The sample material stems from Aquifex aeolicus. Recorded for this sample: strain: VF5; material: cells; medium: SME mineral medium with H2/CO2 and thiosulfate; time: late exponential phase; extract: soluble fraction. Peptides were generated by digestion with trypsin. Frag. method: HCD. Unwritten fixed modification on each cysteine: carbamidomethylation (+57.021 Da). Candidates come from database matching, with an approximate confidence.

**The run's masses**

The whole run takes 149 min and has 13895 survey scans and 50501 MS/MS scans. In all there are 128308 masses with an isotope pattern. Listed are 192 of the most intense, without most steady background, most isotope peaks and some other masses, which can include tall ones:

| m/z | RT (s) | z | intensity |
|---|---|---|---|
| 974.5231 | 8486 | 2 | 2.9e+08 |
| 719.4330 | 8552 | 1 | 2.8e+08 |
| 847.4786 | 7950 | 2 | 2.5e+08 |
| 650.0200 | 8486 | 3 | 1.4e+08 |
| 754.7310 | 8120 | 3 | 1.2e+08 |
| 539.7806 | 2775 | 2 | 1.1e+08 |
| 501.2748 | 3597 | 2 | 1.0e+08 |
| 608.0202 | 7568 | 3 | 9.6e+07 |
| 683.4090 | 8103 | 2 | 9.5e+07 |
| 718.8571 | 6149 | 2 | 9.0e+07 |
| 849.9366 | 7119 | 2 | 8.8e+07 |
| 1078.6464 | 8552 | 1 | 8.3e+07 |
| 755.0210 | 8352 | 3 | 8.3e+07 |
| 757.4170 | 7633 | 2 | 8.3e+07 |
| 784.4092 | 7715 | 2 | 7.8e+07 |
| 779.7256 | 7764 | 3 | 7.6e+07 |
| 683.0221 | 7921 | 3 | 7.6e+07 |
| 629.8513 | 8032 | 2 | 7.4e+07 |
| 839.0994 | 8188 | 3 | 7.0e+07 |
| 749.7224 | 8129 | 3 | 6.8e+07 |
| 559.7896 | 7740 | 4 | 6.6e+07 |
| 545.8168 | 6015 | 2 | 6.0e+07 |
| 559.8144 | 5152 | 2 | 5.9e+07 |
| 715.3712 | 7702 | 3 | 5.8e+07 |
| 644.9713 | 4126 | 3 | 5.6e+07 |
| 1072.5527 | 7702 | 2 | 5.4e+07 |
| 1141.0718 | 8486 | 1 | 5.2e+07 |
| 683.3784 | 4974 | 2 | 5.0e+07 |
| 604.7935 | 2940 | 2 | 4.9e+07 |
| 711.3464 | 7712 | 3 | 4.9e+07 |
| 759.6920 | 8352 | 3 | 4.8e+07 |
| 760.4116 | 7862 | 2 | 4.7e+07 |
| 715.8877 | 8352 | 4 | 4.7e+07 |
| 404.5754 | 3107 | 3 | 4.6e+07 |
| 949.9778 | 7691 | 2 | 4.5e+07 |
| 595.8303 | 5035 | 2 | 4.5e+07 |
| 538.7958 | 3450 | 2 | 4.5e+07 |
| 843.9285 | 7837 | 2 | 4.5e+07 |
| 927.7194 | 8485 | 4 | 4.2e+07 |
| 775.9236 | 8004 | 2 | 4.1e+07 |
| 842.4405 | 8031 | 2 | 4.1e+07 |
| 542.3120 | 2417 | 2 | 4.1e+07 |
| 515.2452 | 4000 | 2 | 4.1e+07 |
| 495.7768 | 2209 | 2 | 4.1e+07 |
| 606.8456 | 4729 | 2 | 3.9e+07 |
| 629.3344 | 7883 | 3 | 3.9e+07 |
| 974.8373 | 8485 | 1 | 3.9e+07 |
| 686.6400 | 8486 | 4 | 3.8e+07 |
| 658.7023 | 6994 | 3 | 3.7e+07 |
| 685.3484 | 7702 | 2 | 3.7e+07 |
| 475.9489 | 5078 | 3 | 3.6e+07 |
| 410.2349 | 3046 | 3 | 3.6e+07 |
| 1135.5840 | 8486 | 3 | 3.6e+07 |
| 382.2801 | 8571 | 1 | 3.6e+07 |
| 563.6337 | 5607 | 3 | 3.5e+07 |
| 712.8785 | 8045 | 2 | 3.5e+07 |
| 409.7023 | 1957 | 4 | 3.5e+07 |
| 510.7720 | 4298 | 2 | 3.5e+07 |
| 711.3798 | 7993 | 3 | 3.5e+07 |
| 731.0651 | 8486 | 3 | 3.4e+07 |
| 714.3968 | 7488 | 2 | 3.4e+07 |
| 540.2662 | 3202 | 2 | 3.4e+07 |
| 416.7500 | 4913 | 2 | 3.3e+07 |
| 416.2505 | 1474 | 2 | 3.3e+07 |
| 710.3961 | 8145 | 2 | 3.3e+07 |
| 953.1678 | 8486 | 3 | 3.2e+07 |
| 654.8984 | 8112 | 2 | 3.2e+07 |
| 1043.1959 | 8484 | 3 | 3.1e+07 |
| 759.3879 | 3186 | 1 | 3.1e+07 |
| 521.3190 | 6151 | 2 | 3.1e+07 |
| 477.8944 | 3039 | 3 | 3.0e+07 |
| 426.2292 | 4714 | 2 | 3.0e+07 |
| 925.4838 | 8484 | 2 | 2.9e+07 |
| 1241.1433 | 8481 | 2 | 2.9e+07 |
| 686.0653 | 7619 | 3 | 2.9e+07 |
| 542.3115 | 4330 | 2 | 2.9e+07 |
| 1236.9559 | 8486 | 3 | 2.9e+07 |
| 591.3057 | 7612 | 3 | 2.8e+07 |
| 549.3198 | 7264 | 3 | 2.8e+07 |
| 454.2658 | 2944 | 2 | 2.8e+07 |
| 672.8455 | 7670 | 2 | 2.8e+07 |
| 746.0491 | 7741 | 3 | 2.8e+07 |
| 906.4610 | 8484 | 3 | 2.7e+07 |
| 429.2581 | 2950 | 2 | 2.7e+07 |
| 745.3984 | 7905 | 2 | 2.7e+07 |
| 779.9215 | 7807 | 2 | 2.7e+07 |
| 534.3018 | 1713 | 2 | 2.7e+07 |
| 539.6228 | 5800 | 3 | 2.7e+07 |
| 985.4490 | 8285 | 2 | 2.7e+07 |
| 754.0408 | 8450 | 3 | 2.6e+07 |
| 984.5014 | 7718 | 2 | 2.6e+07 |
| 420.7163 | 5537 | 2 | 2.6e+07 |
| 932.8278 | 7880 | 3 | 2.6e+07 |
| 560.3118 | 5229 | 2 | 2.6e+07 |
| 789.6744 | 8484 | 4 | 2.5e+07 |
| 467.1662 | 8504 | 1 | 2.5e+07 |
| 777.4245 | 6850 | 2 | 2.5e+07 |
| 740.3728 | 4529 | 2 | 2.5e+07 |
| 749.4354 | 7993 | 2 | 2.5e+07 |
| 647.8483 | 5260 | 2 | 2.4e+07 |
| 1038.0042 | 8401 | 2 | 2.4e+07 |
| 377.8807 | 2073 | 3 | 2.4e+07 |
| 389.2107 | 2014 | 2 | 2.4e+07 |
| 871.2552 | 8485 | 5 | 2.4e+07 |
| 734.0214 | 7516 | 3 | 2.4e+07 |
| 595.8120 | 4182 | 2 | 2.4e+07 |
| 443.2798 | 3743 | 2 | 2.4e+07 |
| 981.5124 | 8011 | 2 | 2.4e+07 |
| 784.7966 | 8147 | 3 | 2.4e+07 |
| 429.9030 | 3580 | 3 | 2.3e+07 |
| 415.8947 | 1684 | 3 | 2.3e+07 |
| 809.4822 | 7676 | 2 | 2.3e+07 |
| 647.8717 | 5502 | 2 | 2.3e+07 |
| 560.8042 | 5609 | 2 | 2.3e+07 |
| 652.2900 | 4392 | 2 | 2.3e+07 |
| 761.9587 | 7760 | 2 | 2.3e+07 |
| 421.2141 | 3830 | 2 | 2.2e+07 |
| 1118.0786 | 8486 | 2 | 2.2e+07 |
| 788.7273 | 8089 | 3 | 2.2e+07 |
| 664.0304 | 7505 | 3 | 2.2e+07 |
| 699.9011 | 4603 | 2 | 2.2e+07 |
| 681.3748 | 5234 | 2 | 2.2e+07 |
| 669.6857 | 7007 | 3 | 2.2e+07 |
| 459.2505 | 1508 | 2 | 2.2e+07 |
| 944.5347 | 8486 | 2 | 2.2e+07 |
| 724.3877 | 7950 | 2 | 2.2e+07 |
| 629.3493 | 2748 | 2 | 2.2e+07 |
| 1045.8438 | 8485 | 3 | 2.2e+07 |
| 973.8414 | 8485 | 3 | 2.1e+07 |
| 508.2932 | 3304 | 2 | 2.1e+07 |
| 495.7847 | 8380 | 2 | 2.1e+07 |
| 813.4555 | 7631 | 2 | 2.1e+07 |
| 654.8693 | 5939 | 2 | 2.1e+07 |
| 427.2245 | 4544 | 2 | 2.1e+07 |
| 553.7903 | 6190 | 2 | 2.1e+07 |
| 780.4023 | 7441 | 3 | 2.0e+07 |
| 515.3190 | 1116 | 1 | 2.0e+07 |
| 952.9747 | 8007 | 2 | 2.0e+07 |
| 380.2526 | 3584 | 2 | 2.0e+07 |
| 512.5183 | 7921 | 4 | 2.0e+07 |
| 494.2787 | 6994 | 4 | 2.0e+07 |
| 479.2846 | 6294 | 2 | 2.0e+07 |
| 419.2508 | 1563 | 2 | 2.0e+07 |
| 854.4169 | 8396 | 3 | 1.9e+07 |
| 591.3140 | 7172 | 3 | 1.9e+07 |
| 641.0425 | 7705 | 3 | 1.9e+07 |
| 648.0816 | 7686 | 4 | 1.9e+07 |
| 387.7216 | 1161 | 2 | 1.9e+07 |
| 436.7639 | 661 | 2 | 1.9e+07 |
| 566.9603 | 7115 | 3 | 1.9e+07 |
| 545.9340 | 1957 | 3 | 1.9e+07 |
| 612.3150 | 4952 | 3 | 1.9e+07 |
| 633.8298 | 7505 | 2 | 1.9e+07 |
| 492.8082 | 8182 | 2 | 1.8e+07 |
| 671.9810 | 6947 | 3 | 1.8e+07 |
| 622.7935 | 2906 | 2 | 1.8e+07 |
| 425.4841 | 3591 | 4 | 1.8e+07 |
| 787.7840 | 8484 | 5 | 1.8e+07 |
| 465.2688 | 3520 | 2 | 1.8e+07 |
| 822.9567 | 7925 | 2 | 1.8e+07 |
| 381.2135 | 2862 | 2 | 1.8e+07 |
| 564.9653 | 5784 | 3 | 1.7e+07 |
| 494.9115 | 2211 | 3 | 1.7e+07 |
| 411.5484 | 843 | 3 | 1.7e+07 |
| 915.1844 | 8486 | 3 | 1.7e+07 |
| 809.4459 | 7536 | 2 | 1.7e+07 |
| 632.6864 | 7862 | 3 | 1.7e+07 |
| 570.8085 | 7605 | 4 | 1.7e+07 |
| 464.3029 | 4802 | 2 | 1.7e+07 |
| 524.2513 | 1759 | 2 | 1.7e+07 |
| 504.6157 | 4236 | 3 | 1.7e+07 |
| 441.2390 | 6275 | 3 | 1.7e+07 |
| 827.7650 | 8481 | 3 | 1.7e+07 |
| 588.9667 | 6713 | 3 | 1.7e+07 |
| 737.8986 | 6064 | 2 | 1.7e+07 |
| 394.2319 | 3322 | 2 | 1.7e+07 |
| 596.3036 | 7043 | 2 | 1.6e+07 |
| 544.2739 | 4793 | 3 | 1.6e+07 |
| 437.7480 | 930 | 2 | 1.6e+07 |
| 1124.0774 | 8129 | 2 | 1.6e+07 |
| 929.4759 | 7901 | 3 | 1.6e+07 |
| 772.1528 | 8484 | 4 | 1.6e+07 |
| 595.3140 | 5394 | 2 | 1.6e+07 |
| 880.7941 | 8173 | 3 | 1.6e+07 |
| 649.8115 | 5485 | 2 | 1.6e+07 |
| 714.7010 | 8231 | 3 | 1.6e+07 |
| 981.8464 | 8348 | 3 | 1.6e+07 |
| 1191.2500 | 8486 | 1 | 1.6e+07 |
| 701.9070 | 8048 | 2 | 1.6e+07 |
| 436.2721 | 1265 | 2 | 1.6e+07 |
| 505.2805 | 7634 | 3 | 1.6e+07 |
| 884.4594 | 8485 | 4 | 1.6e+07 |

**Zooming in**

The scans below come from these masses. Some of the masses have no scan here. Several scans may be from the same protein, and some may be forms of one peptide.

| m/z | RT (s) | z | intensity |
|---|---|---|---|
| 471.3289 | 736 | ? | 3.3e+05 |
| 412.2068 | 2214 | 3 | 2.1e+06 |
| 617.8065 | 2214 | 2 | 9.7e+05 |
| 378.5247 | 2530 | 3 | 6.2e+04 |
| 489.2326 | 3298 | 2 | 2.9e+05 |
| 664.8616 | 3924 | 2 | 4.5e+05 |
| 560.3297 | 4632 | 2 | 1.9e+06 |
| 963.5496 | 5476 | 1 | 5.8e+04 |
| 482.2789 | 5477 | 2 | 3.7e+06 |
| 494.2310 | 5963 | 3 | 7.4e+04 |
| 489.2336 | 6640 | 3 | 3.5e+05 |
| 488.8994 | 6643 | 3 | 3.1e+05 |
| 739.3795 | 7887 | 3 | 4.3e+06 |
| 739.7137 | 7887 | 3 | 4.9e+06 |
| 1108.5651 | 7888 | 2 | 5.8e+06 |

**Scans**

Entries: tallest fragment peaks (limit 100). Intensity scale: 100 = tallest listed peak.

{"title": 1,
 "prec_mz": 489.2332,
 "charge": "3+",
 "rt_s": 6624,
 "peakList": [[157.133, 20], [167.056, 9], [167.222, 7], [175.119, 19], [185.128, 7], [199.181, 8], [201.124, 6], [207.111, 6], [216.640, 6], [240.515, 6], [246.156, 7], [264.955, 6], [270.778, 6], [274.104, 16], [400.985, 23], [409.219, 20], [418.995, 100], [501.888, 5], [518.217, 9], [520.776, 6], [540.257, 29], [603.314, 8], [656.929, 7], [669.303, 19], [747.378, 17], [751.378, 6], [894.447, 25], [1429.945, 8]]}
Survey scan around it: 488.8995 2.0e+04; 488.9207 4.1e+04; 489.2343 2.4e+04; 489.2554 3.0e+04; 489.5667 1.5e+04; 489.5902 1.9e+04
Leading candidate: EYKDIFEMYAR as its M+1 isotope [near certain, 99%]
Peaks accounted for:
175.119	y1 +R
246.156	y2 +A
409.219	y3 +Y
540.257	y4 +M
669.303	y5 +E

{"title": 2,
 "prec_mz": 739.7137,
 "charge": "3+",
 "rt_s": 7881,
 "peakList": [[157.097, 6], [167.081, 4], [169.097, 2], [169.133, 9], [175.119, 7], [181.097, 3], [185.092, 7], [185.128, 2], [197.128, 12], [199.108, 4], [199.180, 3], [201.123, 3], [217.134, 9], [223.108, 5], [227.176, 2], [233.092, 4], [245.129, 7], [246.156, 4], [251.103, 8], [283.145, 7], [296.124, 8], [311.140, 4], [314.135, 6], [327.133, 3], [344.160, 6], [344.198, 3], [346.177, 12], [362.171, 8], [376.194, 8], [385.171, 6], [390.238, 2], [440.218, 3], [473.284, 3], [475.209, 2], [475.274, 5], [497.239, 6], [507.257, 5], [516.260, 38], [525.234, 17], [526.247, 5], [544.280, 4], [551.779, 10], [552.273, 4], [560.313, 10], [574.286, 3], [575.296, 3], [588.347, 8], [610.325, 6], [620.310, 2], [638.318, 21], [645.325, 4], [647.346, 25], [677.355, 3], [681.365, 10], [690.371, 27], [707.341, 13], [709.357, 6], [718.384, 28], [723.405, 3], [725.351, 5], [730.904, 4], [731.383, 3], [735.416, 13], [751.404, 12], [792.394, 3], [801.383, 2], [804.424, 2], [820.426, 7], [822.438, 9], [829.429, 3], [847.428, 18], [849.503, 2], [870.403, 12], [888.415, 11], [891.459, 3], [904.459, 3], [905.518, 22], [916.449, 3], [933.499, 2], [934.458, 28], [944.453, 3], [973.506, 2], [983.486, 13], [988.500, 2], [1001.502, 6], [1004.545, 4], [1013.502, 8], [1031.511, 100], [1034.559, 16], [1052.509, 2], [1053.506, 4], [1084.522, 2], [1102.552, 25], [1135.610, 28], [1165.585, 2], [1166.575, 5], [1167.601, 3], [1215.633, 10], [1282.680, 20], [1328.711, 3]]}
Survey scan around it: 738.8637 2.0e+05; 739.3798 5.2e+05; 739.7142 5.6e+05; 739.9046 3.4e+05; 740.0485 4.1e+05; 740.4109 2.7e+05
Leading candidate: YSIPTYYIIAPSEASSNLAR as its M+1 isotope [near certain, 99%]
Peaks accounted for:
175.119	y1 +R
246.156	y2 +A
473.284	y4 +NL
560.313	y5 +S
647.346	y6 +S
718.384	y7 +A
847.428	y8 +E
934.458	y9 +S
1031.511	y10 +P
516.260	y10^2
1102.552	y11 +A
551.779	y11^2
1215.633	y12 +I
1328.711	y13 +I
251.103	b2 +YS
725.351	b6
888.415	b7 +Y
1001.502	b8 +I
1282.680	b11 +IAP
916.449	y9-18
1013.502	y10-18
507.257	y10-18^2
233.092	b2-18
346.177	b3-18
544.280	b5-18
707.341	b6-18
870.403	b7-18
983.486	b8-18
1167.601	b10-18
223.108	a2
973.506	a8
157.097	internal-PS-28
167.081	internal-PS-18
169.097	internal-AP
181.097	internal-PT-18
185.092	internal-PS
185.128	internal-IA
199.108	internal-PT
199.180	internal-II-28
201.123	internal-SI
227.176	internal-II
296.124	internal-PSE-18
314.135	internal-PSE
327.133	internal-YY
344.160	internal-PTY-18
362.171	internal-PTY
385.171	internal-APSE
390.238	internal-YII
440.218	internal-YYI
525.234	internal-PTYY
638.318	internal-PTYYI
751.404	internal-PTYYII

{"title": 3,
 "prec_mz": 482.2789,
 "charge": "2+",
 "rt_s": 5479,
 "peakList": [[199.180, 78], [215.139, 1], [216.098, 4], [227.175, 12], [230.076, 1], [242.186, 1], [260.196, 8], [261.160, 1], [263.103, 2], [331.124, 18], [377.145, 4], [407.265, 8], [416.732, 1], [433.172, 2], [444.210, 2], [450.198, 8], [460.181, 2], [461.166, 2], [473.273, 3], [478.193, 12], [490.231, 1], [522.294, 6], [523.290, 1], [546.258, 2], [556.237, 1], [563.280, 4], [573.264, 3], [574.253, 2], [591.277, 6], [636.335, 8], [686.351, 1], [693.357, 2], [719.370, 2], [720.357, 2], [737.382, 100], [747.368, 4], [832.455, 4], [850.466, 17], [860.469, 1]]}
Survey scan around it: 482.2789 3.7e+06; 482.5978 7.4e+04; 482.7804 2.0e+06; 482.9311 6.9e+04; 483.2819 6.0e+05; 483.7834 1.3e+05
Leading candidate: LITNDFLK [near certain, 99%]
Peaks accounted for:
260.196	y2 +LK
407.265	y3 +F
522.294	y4 +D
636.335	y5 +N
737.382	y6 +T
850.466	y7 +I
227.175	b2 +LI
242.186	y2-18
719.370	y6-18
720.357	y6-17
832.455	y7-18
416.732	y7-18^2
686.351	b6-18
199.180	a2
473.273	precursor-18^2
215.139	internal-IT
216.098	internal-TN
230.076	internal-ND
261.160	internal-FL
263.103	internal-DF
331.124	internal-TND
377.145	internal-NDF
444.210	internal-ITND
478.193	internal-TNDF
490.231	internal-NDFL

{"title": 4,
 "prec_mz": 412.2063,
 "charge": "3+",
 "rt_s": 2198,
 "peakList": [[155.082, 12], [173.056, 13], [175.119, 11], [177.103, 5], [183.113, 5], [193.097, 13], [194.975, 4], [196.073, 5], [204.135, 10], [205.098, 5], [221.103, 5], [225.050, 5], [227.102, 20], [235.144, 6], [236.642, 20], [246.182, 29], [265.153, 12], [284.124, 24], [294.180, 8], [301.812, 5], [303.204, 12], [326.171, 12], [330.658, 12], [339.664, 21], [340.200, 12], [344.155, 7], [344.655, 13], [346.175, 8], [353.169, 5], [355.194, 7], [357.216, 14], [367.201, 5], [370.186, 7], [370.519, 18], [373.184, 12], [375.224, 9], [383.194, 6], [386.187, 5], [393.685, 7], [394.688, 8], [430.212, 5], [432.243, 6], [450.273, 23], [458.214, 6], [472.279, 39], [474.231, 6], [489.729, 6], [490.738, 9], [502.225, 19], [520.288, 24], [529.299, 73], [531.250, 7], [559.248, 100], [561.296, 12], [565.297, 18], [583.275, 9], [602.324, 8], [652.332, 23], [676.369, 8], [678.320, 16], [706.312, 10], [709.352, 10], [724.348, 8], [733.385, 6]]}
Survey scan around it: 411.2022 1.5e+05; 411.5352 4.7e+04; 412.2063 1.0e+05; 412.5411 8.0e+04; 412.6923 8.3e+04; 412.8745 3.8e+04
Leading candidate: TRDEGFGPEVK [near certain, 99%]
Peaks accounted for:
246.182	y2 +VK
375.224	y3 +E
472.279	y4 +P
236.642	y4^2
529.299	y5 +G
265.153	y5^2
676.369	y6 +F
733.385	y7 +G
367.201	y7^2
373.184	b3 +TRD
502.225	b4 +E
559.248	b5 +G
706.312	b6 +F
357.216	y3-18
344.655	b6-18^2
474.231	a4
531.250	a5
678.320	a6
155.082	internal-GP
177.103	internal-GF-28
205.098	internal-GF
227.102	internal-PE
284.124	internal-GPE
326.171	internal-PEV
383.194	internal-GPEV
Likely also present: DGSDFGVK (2+), giving b2 173.056, y3 303.204, y4 450.273, y5 565.297, y6 652.332, y7 709.352

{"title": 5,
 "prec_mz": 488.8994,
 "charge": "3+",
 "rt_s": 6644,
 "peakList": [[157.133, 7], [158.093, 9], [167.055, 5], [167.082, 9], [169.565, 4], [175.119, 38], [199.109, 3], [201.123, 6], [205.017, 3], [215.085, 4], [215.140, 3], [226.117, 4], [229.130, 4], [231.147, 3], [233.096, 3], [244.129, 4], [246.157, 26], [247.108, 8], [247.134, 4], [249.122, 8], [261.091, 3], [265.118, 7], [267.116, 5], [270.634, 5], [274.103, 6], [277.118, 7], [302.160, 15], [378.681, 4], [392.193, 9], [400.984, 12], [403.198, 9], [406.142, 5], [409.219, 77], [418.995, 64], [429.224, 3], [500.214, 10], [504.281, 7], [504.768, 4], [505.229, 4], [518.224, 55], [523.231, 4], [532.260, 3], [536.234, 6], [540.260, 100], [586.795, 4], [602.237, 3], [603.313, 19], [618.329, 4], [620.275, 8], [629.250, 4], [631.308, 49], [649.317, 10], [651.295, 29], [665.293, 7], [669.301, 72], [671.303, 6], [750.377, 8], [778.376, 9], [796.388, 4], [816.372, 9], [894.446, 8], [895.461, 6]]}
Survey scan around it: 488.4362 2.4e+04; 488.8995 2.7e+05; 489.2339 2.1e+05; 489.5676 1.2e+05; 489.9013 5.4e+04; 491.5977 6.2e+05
Leading candidate: EYKDIFEMYAR [near certain, 99%]
Peaks accounted for:
175.119	y1 +R
246.157	y2 +A
409.219	y3 +Y
540.260	y4 +M
270.634	y4^2
669.301	y5 +E
816.372	y6 +F
586.795	y9^2 +KDI
536.234	b4
649.317	b5 +I
796.388	b6 +F
158.093	y1-17
229.130	y2-17
392.193	y3-17
523.231	y4-17
651.295	y5-18
403.198	b3-18
518.224	b4-18
631.308	b5-18
778.376	b6-18
265.118	a2
233.096	internal-EM-28
244.129	internal-KD
249.122	internal-FE-28
261.091	internal-EM
277.118	internal-FE
504.281	internal-KDIF
505.229	internal-DIFE

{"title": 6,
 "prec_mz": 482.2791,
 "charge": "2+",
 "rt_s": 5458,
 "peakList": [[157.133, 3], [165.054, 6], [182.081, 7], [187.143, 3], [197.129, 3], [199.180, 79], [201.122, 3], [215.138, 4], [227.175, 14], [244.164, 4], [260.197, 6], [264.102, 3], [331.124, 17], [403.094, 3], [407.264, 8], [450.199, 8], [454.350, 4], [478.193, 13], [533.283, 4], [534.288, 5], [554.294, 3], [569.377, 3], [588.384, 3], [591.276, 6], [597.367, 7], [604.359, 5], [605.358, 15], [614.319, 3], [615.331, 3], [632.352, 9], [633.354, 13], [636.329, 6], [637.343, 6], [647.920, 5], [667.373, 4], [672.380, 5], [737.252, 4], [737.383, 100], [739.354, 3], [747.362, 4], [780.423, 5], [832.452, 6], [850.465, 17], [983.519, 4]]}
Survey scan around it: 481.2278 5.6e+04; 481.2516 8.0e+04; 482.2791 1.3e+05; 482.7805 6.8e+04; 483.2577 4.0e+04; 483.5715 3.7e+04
Same precursor as scan 3 and at about the same time. Recurring here: that scan's b2, y2, y3, y5, y6 and y7.
Leading candidate: LITNDFLK [near certain, 99%]
Peaks accounted for:
260.197	y2 +LK
407.264	y3 +F
636.329	y5 +ND
737.383	y6 +T
850.465	y7 +I
227.175	b2 +LI
832.452	y7-18
199.180	a2
187.143	internal-IT-28
197.129	internal-IT-18
215.138	internal-IT
331.124	internal-TND
478.193	internal-TNDF

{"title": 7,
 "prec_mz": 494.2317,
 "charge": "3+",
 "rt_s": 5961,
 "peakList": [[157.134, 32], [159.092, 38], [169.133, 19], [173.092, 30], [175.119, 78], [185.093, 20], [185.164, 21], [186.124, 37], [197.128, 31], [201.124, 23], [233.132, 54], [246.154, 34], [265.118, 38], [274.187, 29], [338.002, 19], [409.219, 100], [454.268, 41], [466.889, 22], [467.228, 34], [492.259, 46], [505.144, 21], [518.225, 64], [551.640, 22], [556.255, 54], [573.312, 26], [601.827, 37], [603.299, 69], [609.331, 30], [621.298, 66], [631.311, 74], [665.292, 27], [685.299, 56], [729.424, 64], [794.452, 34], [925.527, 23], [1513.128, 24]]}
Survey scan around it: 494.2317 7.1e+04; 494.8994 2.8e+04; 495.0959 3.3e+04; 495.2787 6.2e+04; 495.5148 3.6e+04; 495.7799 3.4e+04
Relative to scan 5, the neutral mass is about 16.00 Da heavier. Shared peaks include that scan's y1, y2 and y3. Shifted by that mass: that scan's y4 to 556.255, y5 to 685.299.
Leading candidate: EYKDIFEM[+15.9949]YAR [near certain, 99%]
Peaks accounted for:
175.119	y1 +R
246.154	y2 +A
409.219	y3 +Y
556.255	y4 +M[+15.9949]
685.299	y5 +E
492.259	y4-64
621.298	y5-64
518.225	b4-18
631.311	b5-18
265.118	a2

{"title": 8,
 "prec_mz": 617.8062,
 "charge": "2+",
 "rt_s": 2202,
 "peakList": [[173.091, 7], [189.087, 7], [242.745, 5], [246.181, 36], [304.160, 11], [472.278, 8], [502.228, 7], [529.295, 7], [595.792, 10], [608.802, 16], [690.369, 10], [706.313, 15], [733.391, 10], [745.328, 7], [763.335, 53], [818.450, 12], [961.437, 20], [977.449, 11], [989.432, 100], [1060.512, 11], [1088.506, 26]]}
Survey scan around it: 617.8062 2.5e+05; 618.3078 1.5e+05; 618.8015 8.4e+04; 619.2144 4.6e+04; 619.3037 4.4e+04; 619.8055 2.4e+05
The same neutral mass as scan 4, in a different charge state and at about the same time. Recurring here: that scan's b4, b6, y2, y4, y5 and y7.
Leading candidate: TRDEGFGPEVK [near certain, 99%]
Peaks accounted for:
246.181	y2 +VK
472.278	y4 +PE
529.295	y5 +G
733.391	y7 +GF
977.449	y9 +DE
502.228	b4
706.313	b6 +GF
763.335	b7 +G
989.432	b9 +PE
1088.506	b10 +V
745.328	b7-18
961.437	a9
608.802	precursor-18^2

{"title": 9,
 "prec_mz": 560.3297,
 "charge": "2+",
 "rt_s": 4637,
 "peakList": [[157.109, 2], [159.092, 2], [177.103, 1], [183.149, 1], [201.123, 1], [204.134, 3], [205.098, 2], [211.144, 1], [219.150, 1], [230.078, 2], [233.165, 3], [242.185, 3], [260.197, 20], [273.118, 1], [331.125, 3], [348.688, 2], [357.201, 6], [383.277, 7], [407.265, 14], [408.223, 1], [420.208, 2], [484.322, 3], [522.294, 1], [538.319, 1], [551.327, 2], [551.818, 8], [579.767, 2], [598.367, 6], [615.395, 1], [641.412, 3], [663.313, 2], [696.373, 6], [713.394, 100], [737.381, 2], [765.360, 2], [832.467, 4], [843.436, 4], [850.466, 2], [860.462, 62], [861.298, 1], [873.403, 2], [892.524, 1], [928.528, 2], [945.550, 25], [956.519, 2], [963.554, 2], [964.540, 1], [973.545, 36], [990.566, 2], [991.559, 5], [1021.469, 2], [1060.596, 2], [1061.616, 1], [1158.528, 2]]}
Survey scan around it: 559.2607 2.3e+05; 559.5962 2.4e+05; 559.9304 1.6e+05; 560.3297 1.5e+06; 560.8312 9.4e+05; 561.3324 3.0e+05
Compared with scan 6, the neutral mass is about 156.10 Da heavier. Recurring here: that scan's y2, y3, y6 and y7. Moved by the same mass: that scan's b2 to 383.277 (b3 here).
Leading candidate: RLITNDFLK [near certain, 99%]
Peaks accounted for:
260.197	y2 +LK
407.265	y3 +F
522.294	y4 +D
737.381	y6 +TN
850.466	y7 +I
963.554	y8 +L
383.277	b3 +RLI
484.322	b4 +T
598.367	b5 +N
713.394	b6 +D
357.201	b6^2
860.462	b7 +F
973.545	b8 +L
242.185	y2-18
696.373	b6-17
348.688	b6-17^2
843.436	b7-17
956.519	b8-17
832.467	a7
945.550	a8
551.327	precursor-18^2
551.818	precursor-17^2
230.078	internal-ND
331.125	internal-TND

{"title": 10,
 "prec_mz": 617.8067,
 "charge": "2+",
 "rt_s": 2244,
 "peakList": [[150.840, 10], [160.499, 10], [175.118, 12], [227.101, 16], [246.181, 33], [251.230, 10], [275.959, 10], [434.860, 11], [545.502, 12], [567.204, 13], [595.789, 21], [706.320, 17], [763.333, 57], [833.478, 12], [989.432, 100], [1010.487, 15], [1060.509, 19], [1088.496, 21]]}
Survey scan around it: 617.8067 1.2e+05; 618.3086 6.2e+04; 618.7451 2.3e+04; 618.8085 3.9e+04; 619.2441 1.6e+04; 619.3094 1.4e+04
Same precursor as scan 8. The peaks in common include scan 8's b6, b7, b9, b10 and y2.
Leading candidate: TRDEGFGPEVK [very likely, 90%]
Peaks accounted for:
246.181	y2 +VK
706.320	b6
763.333	b7 +G
989.432	b9 +PE
1088.496	b10 +V
1060.509	a10
227.101	internal-PE

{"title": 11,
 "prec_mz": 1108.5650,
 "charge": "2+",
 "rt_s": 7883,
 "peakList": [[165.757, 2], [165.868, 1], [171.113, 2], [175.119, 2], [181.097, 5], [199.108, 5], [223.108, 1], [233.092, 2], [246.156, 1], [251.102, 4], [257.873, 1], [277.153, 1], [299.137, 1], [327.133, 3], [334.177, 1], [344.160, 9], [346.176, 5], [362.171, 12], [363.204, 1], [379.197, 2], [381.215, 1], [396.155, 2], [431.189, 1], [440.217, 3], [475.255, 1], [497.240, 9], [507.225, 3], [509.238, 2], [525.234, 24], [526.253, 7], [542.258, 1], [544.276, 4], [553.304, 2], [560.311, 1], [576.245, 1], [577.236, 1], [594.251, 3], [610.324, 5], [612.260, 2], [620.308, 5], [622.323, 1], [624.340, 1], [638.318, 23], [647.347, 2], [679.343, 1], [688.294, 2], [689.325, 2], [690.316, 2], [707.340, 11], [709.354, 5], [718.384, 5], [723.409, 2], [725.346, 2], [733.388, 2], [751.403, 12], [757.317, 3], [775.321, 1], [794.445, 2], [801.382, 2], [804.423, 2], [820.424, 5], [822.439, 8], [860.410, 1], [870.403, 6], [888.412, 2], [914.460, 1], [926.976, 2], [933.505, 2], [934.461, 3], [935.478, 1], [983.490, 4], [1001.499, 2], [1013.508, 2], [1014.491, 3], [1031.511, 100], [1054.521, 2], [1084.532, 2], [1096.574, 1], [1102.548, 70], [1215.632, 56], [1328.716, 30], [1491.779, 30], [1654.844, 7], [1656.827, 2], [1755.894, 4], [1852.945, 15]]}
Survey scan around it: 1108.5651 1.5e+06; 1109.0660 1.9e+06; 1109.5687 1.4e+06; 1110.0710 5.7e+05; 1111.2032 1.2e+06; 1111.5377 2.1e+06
Leading candidate: YSIPTYYIIAPSEASSNLAR [near certain, 99%]
Peaks accounted for:
175.119	y1 +R
246.156	y2 +A
560.311	y5 +SNL
647.347	y6 +S
718.384	y7 +A
934.461	y9 +SE
1031.511	y10 +P
1102.548	y11 +A
1215.632	y12 +I
1328.716	y13 +I
1491.779	y14 +Y
1654.844	y15 +Y
1755.894	y16 +T
1852.945	y17 +P
926.976	y17^2
251.102	b2 +YS
725.346	b6
888.412	b7 +Y
1001.499	b8 +I
1656.827	b15
1013.508	y10-18
1014.491	y10-17
1084.532	y11-18
233.092	b2-18
346.176	b3-18
544.276	b5-18
707.340	b6-18
870.403	b7-18
983.490	b8-18
1096.574	b9-18
223.108	a2
171.113	internal-PT-28
181.097	internal-PT-18
199.108	internal-PT
277.153	internal-YI
299.137	internal-YY-28
327.133	internal-YY
344.160	internal-PTY-18
362.171	internal-PTY
440.217	internal-YYI
475.255	internal-IPTY
525.234	internal-PTYY
553.304	internal-YYII
638.318	internal-PTYYI
751.403	internal-PTYYII

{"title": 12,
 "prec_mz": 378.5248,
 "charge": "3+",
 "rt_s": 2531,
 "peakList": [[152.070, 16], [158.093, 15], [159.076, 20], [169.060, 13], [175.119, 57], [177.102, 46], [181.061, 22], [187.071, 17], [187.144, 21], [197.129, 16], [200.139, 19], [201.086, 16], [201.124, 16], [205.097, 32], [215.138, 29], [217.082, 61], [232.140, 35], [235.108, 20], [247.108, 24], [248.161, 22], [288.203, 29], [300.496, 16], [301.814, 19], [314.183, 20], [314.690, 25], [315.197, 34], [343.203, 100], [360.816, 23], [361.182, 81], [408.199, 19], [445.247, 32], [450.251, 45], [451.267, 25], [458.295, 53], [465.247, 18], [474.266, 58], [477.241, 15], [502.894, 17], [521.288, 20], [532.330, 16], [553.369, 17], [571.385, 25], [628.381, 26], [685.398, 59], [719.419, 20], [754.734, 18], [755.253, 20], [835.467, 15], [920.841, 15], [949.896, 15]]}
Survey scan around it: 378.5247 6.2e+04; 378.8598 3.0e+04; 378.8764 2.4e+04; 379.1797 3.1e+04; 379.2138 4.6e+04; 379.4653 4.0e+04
Leading candidate: DEGFGPEVKR [likely, 70%]
Peaks accounted for:
175.119	y1 +R
628.381	y5
314.690	y5^2
685.398	y6 +G
343.203	y6^2
445.247	y8^2 +GF
158.093	y1-17
217.082	a2

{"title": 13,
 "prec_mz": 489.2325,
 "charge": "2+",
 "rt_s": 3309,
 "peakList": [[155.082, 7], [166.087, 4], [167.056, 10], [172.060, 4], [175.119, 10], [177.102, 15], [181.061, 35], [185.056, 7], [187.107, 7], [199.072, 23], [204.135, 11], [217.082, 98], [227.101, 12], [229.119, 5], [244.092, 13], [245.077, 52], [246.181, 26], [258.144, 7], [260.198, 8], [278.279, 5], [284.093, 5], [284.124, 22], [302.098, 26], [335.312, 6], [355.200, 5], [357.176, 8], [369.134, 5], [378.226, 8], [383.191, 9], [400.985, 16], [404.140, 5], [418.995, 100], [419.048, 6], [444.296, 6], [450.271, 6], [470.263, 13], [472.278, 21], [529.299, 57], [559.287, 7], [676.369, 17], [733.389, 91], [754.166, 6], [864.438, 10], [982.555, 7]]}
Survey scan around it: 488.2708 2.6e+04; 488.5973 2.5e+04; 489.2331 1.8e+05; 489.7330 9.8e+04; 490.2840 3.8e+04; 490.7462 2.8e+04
Relative to scan 4, this peptide measures about 257.15 Da lighter. The peaks in common include that scan's y2, y4, y5, y6 and y7. Shifted by that mass: that scan's b4 to 245.077 (b2 here), b5 to 302.098 (b3 here).
Leading candidate: DEGFGPEVK [near certain, 99%]
Peaks accounted for:
246.181	y2 +VK
472.278	y4 +PE
529.299	y5 +G
676.369	y6 +F
733.389	y7 +G
245.077	b2 +DE
302.098	b3 +G
217.082	a2
155.082	internal-GP
227.101	internal-PE
229.119	internal-EV
284.124	internal-GPE
383.191	internal-GPEV

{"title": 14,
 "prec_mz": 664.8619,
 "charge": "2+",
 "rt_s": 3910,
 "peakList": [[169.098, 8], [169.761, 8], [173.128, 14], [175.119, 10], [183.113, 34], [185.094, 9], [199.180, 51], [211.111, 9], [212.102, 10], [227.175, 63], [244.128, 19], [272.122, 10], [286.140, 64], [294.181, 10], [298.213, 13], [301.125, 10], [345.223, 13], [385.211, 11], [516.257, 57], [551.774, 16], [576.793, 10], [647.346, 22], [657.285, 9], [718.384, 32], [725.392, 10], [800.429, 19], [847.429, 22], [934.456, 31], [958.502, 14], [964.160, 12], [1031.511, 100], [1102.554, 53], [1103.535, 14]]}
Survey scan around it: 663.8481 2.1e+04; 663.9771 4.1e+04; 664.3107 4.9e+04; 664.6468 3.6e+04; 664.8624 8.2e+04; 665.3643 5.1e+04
Relative to scan 11, this peptide measures about 887.41 Da lighter. Recurring here: that scan's y1, y6, y7, y9, y10 and y11.
Leading candidate: IIAPSEASSNLAR [near certain, 99%]
Peaks accounted for:
175.119	y1 +R
647.346	y6
718.384	y7 +A
847.429	y8 +E
934.456	y9 +S
1031.511	y10 +P
516.257	y10^2
1102.554	y11 +A
551.774	y11^2
227.175	b2 +II
298.213	b3 +A
199.180	a2
169.098	internal-AP
185.094	internal-PS

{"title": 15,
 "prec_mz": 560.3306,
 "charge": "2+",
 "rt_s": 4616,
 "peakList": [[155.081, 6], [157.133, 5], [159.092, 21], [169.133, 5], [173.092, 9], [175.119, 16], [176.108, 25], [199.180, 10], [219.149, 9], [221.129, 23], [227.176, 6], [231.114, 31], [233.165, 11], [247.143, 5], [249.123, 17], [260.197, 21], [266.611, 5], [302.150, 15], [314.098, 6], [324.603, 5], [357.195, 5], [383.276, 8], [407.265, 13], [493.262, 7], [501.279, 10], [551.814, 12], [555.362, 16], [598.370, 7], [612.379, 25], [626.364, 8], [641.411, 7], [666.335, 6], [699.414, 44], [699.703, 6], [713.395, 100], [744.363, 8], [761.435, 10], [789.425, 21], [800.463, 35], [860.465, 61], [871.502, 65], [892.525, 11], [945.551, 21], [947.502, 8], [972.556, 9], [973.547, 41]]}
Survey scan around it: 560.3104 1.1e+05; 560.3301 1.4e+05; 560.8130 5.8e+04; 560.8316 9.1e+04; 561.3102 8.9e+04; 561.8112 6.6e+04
Same precursor as scan 9 and at about the same time. The peaks in common include that scan's b3, b5, b6, b7, b8, y2 and y3.
Leading candidate: RLITNDFLK [near certain, 99%]
Peaks accounted for:
260.197	y2 +LK
407.265	y3 +F
383.276	b3 +RLI
598.370	b5 +TN
713.395	b6 +D
860.465	b7 +F
973.547	b8 +L
945.551	a8
551.814	precursor-17^2

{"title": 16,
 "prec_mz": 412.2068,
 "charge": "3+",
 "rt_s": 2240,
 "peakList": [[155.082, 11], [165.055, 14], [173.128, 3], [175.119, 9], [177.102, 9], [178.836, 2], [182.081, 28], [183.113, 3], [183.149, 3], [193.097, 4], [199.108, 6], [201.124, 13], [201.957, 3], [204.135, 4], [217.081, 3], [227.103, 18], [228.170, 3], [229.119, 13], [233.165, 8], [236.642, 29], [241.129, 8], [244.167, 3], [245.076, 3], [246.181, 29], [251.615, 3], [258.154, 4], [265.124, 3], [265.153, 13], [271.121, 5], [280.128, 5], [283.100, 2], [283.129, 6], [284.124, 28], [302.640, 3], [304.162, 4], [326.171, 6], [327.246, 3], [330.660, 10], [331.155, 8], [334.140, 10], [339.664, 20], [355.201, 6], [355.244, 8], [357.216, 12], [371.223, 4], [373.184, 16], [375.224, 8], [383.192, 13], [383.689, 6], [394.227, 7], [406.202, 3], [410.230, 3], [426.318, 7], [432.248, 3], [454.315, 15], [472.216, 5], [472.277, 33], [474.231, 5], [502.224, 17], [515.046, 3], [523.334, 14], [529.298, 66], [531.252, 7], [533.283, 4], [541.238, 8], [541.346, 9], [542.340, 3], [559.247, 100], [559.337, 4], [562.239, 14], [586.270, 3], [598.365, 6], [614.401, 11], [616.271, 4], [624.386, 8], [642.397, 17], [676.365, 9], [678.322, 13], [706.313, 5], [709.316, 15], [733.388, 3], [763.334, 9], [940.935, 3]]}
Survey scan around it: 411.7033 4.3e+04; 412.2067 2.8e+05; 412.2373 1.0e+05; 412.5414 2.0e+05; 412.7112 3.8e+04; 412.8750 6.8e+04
Same neutral mass as scan 10, in a different charge state and at about the same time. Shared peaks include scan 10's b6, b7 and y2.
Leading candidate: TRDEGFGPEVK [near certain, 99%]
Peaks accounted for:
246.181	y2 +VK
375.224	y3 +E
472.277	y4 +P
236.642	y4^2
529.298	y5 +G
265.153	y5^2
676.365	y6 +F
733.388	y7 +G
258.154	b2 +TR
373.184	b3 +D
502.224	b4 +E
251.615	b4^2
559.247	b5 +G
280.128	b5^2
706.313	b6 +F
763.334	b7 +G
228.170	y2-18
357.216	y3-18
241.129	b2-17
541.238	b5-18
271.121	b5-18^2
474.231	a4
531.252	a5
678.322	a6
406.202	precursor-18^3
155.082	internal-GP
199.108	internal-PE-28
201.124	internal-EV-28
217.081	internal-DE-28
227.103	internal-PE
229.119	internal-EV
245.076	internal-DE
284.124	internal-GPE
326.171	internal-PEV
334.140	internal-EGF
383.192	internal-GPEV

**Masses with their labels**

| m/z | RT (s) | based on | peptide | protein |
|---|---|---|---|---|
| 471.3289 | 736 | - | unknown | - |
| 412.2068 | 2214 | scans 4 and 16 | TRDEGFGPEVK | gatA |
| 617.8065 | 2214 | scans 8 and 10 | TRDEGFGPEVK | gatA |
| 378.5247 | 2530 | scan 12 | DEGFGPEVKR (uncertain) | gatA, if the peptide is right |
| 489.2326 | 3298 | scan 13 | DEGFGPEVK | gatA |
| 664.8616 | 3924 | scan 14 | IIAPSEASSNLAR | gatA |
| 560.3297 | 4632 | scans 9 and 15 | RLITNDFLK | gatA |
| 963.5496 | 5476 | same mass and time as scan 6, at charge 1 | LITNDFLK | gatA |
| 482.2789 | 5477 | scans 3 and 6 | LITNDFLK | gatA |
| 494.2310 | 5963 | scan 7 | EYKDIFEM[+15.9949]YAR | gatA |
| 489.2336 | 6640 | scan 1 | EYKDIFEMYAR as its M+1 isotope | gatA |
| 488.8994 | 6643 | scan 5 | EYKDIFEMYAR | gatA |
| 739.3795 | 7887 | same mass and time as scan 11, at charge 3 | YSIPTYYIIAPSEASSNLAR | gatA |
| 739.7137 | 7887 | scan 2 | YSIPTYYIIAPSEASSNLAR as its M+1 isotope | gatA |
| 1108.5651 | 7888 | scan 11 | YSIPTYYIIAPSEASSNLAR | gatA |

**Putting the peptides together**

- Scans 1, 2, 3, 4, 5, 6, 7, 8, 9, 10, 11, 13, 14, 15 and 16: 7 peptides of Glutamyl-tRNA(Gln) amidotransferase subunit A (gatA, O66610). These scans cover residues 297-316, 328-349 and 376-384 of its 478 residues. Scan 12 may belong here too.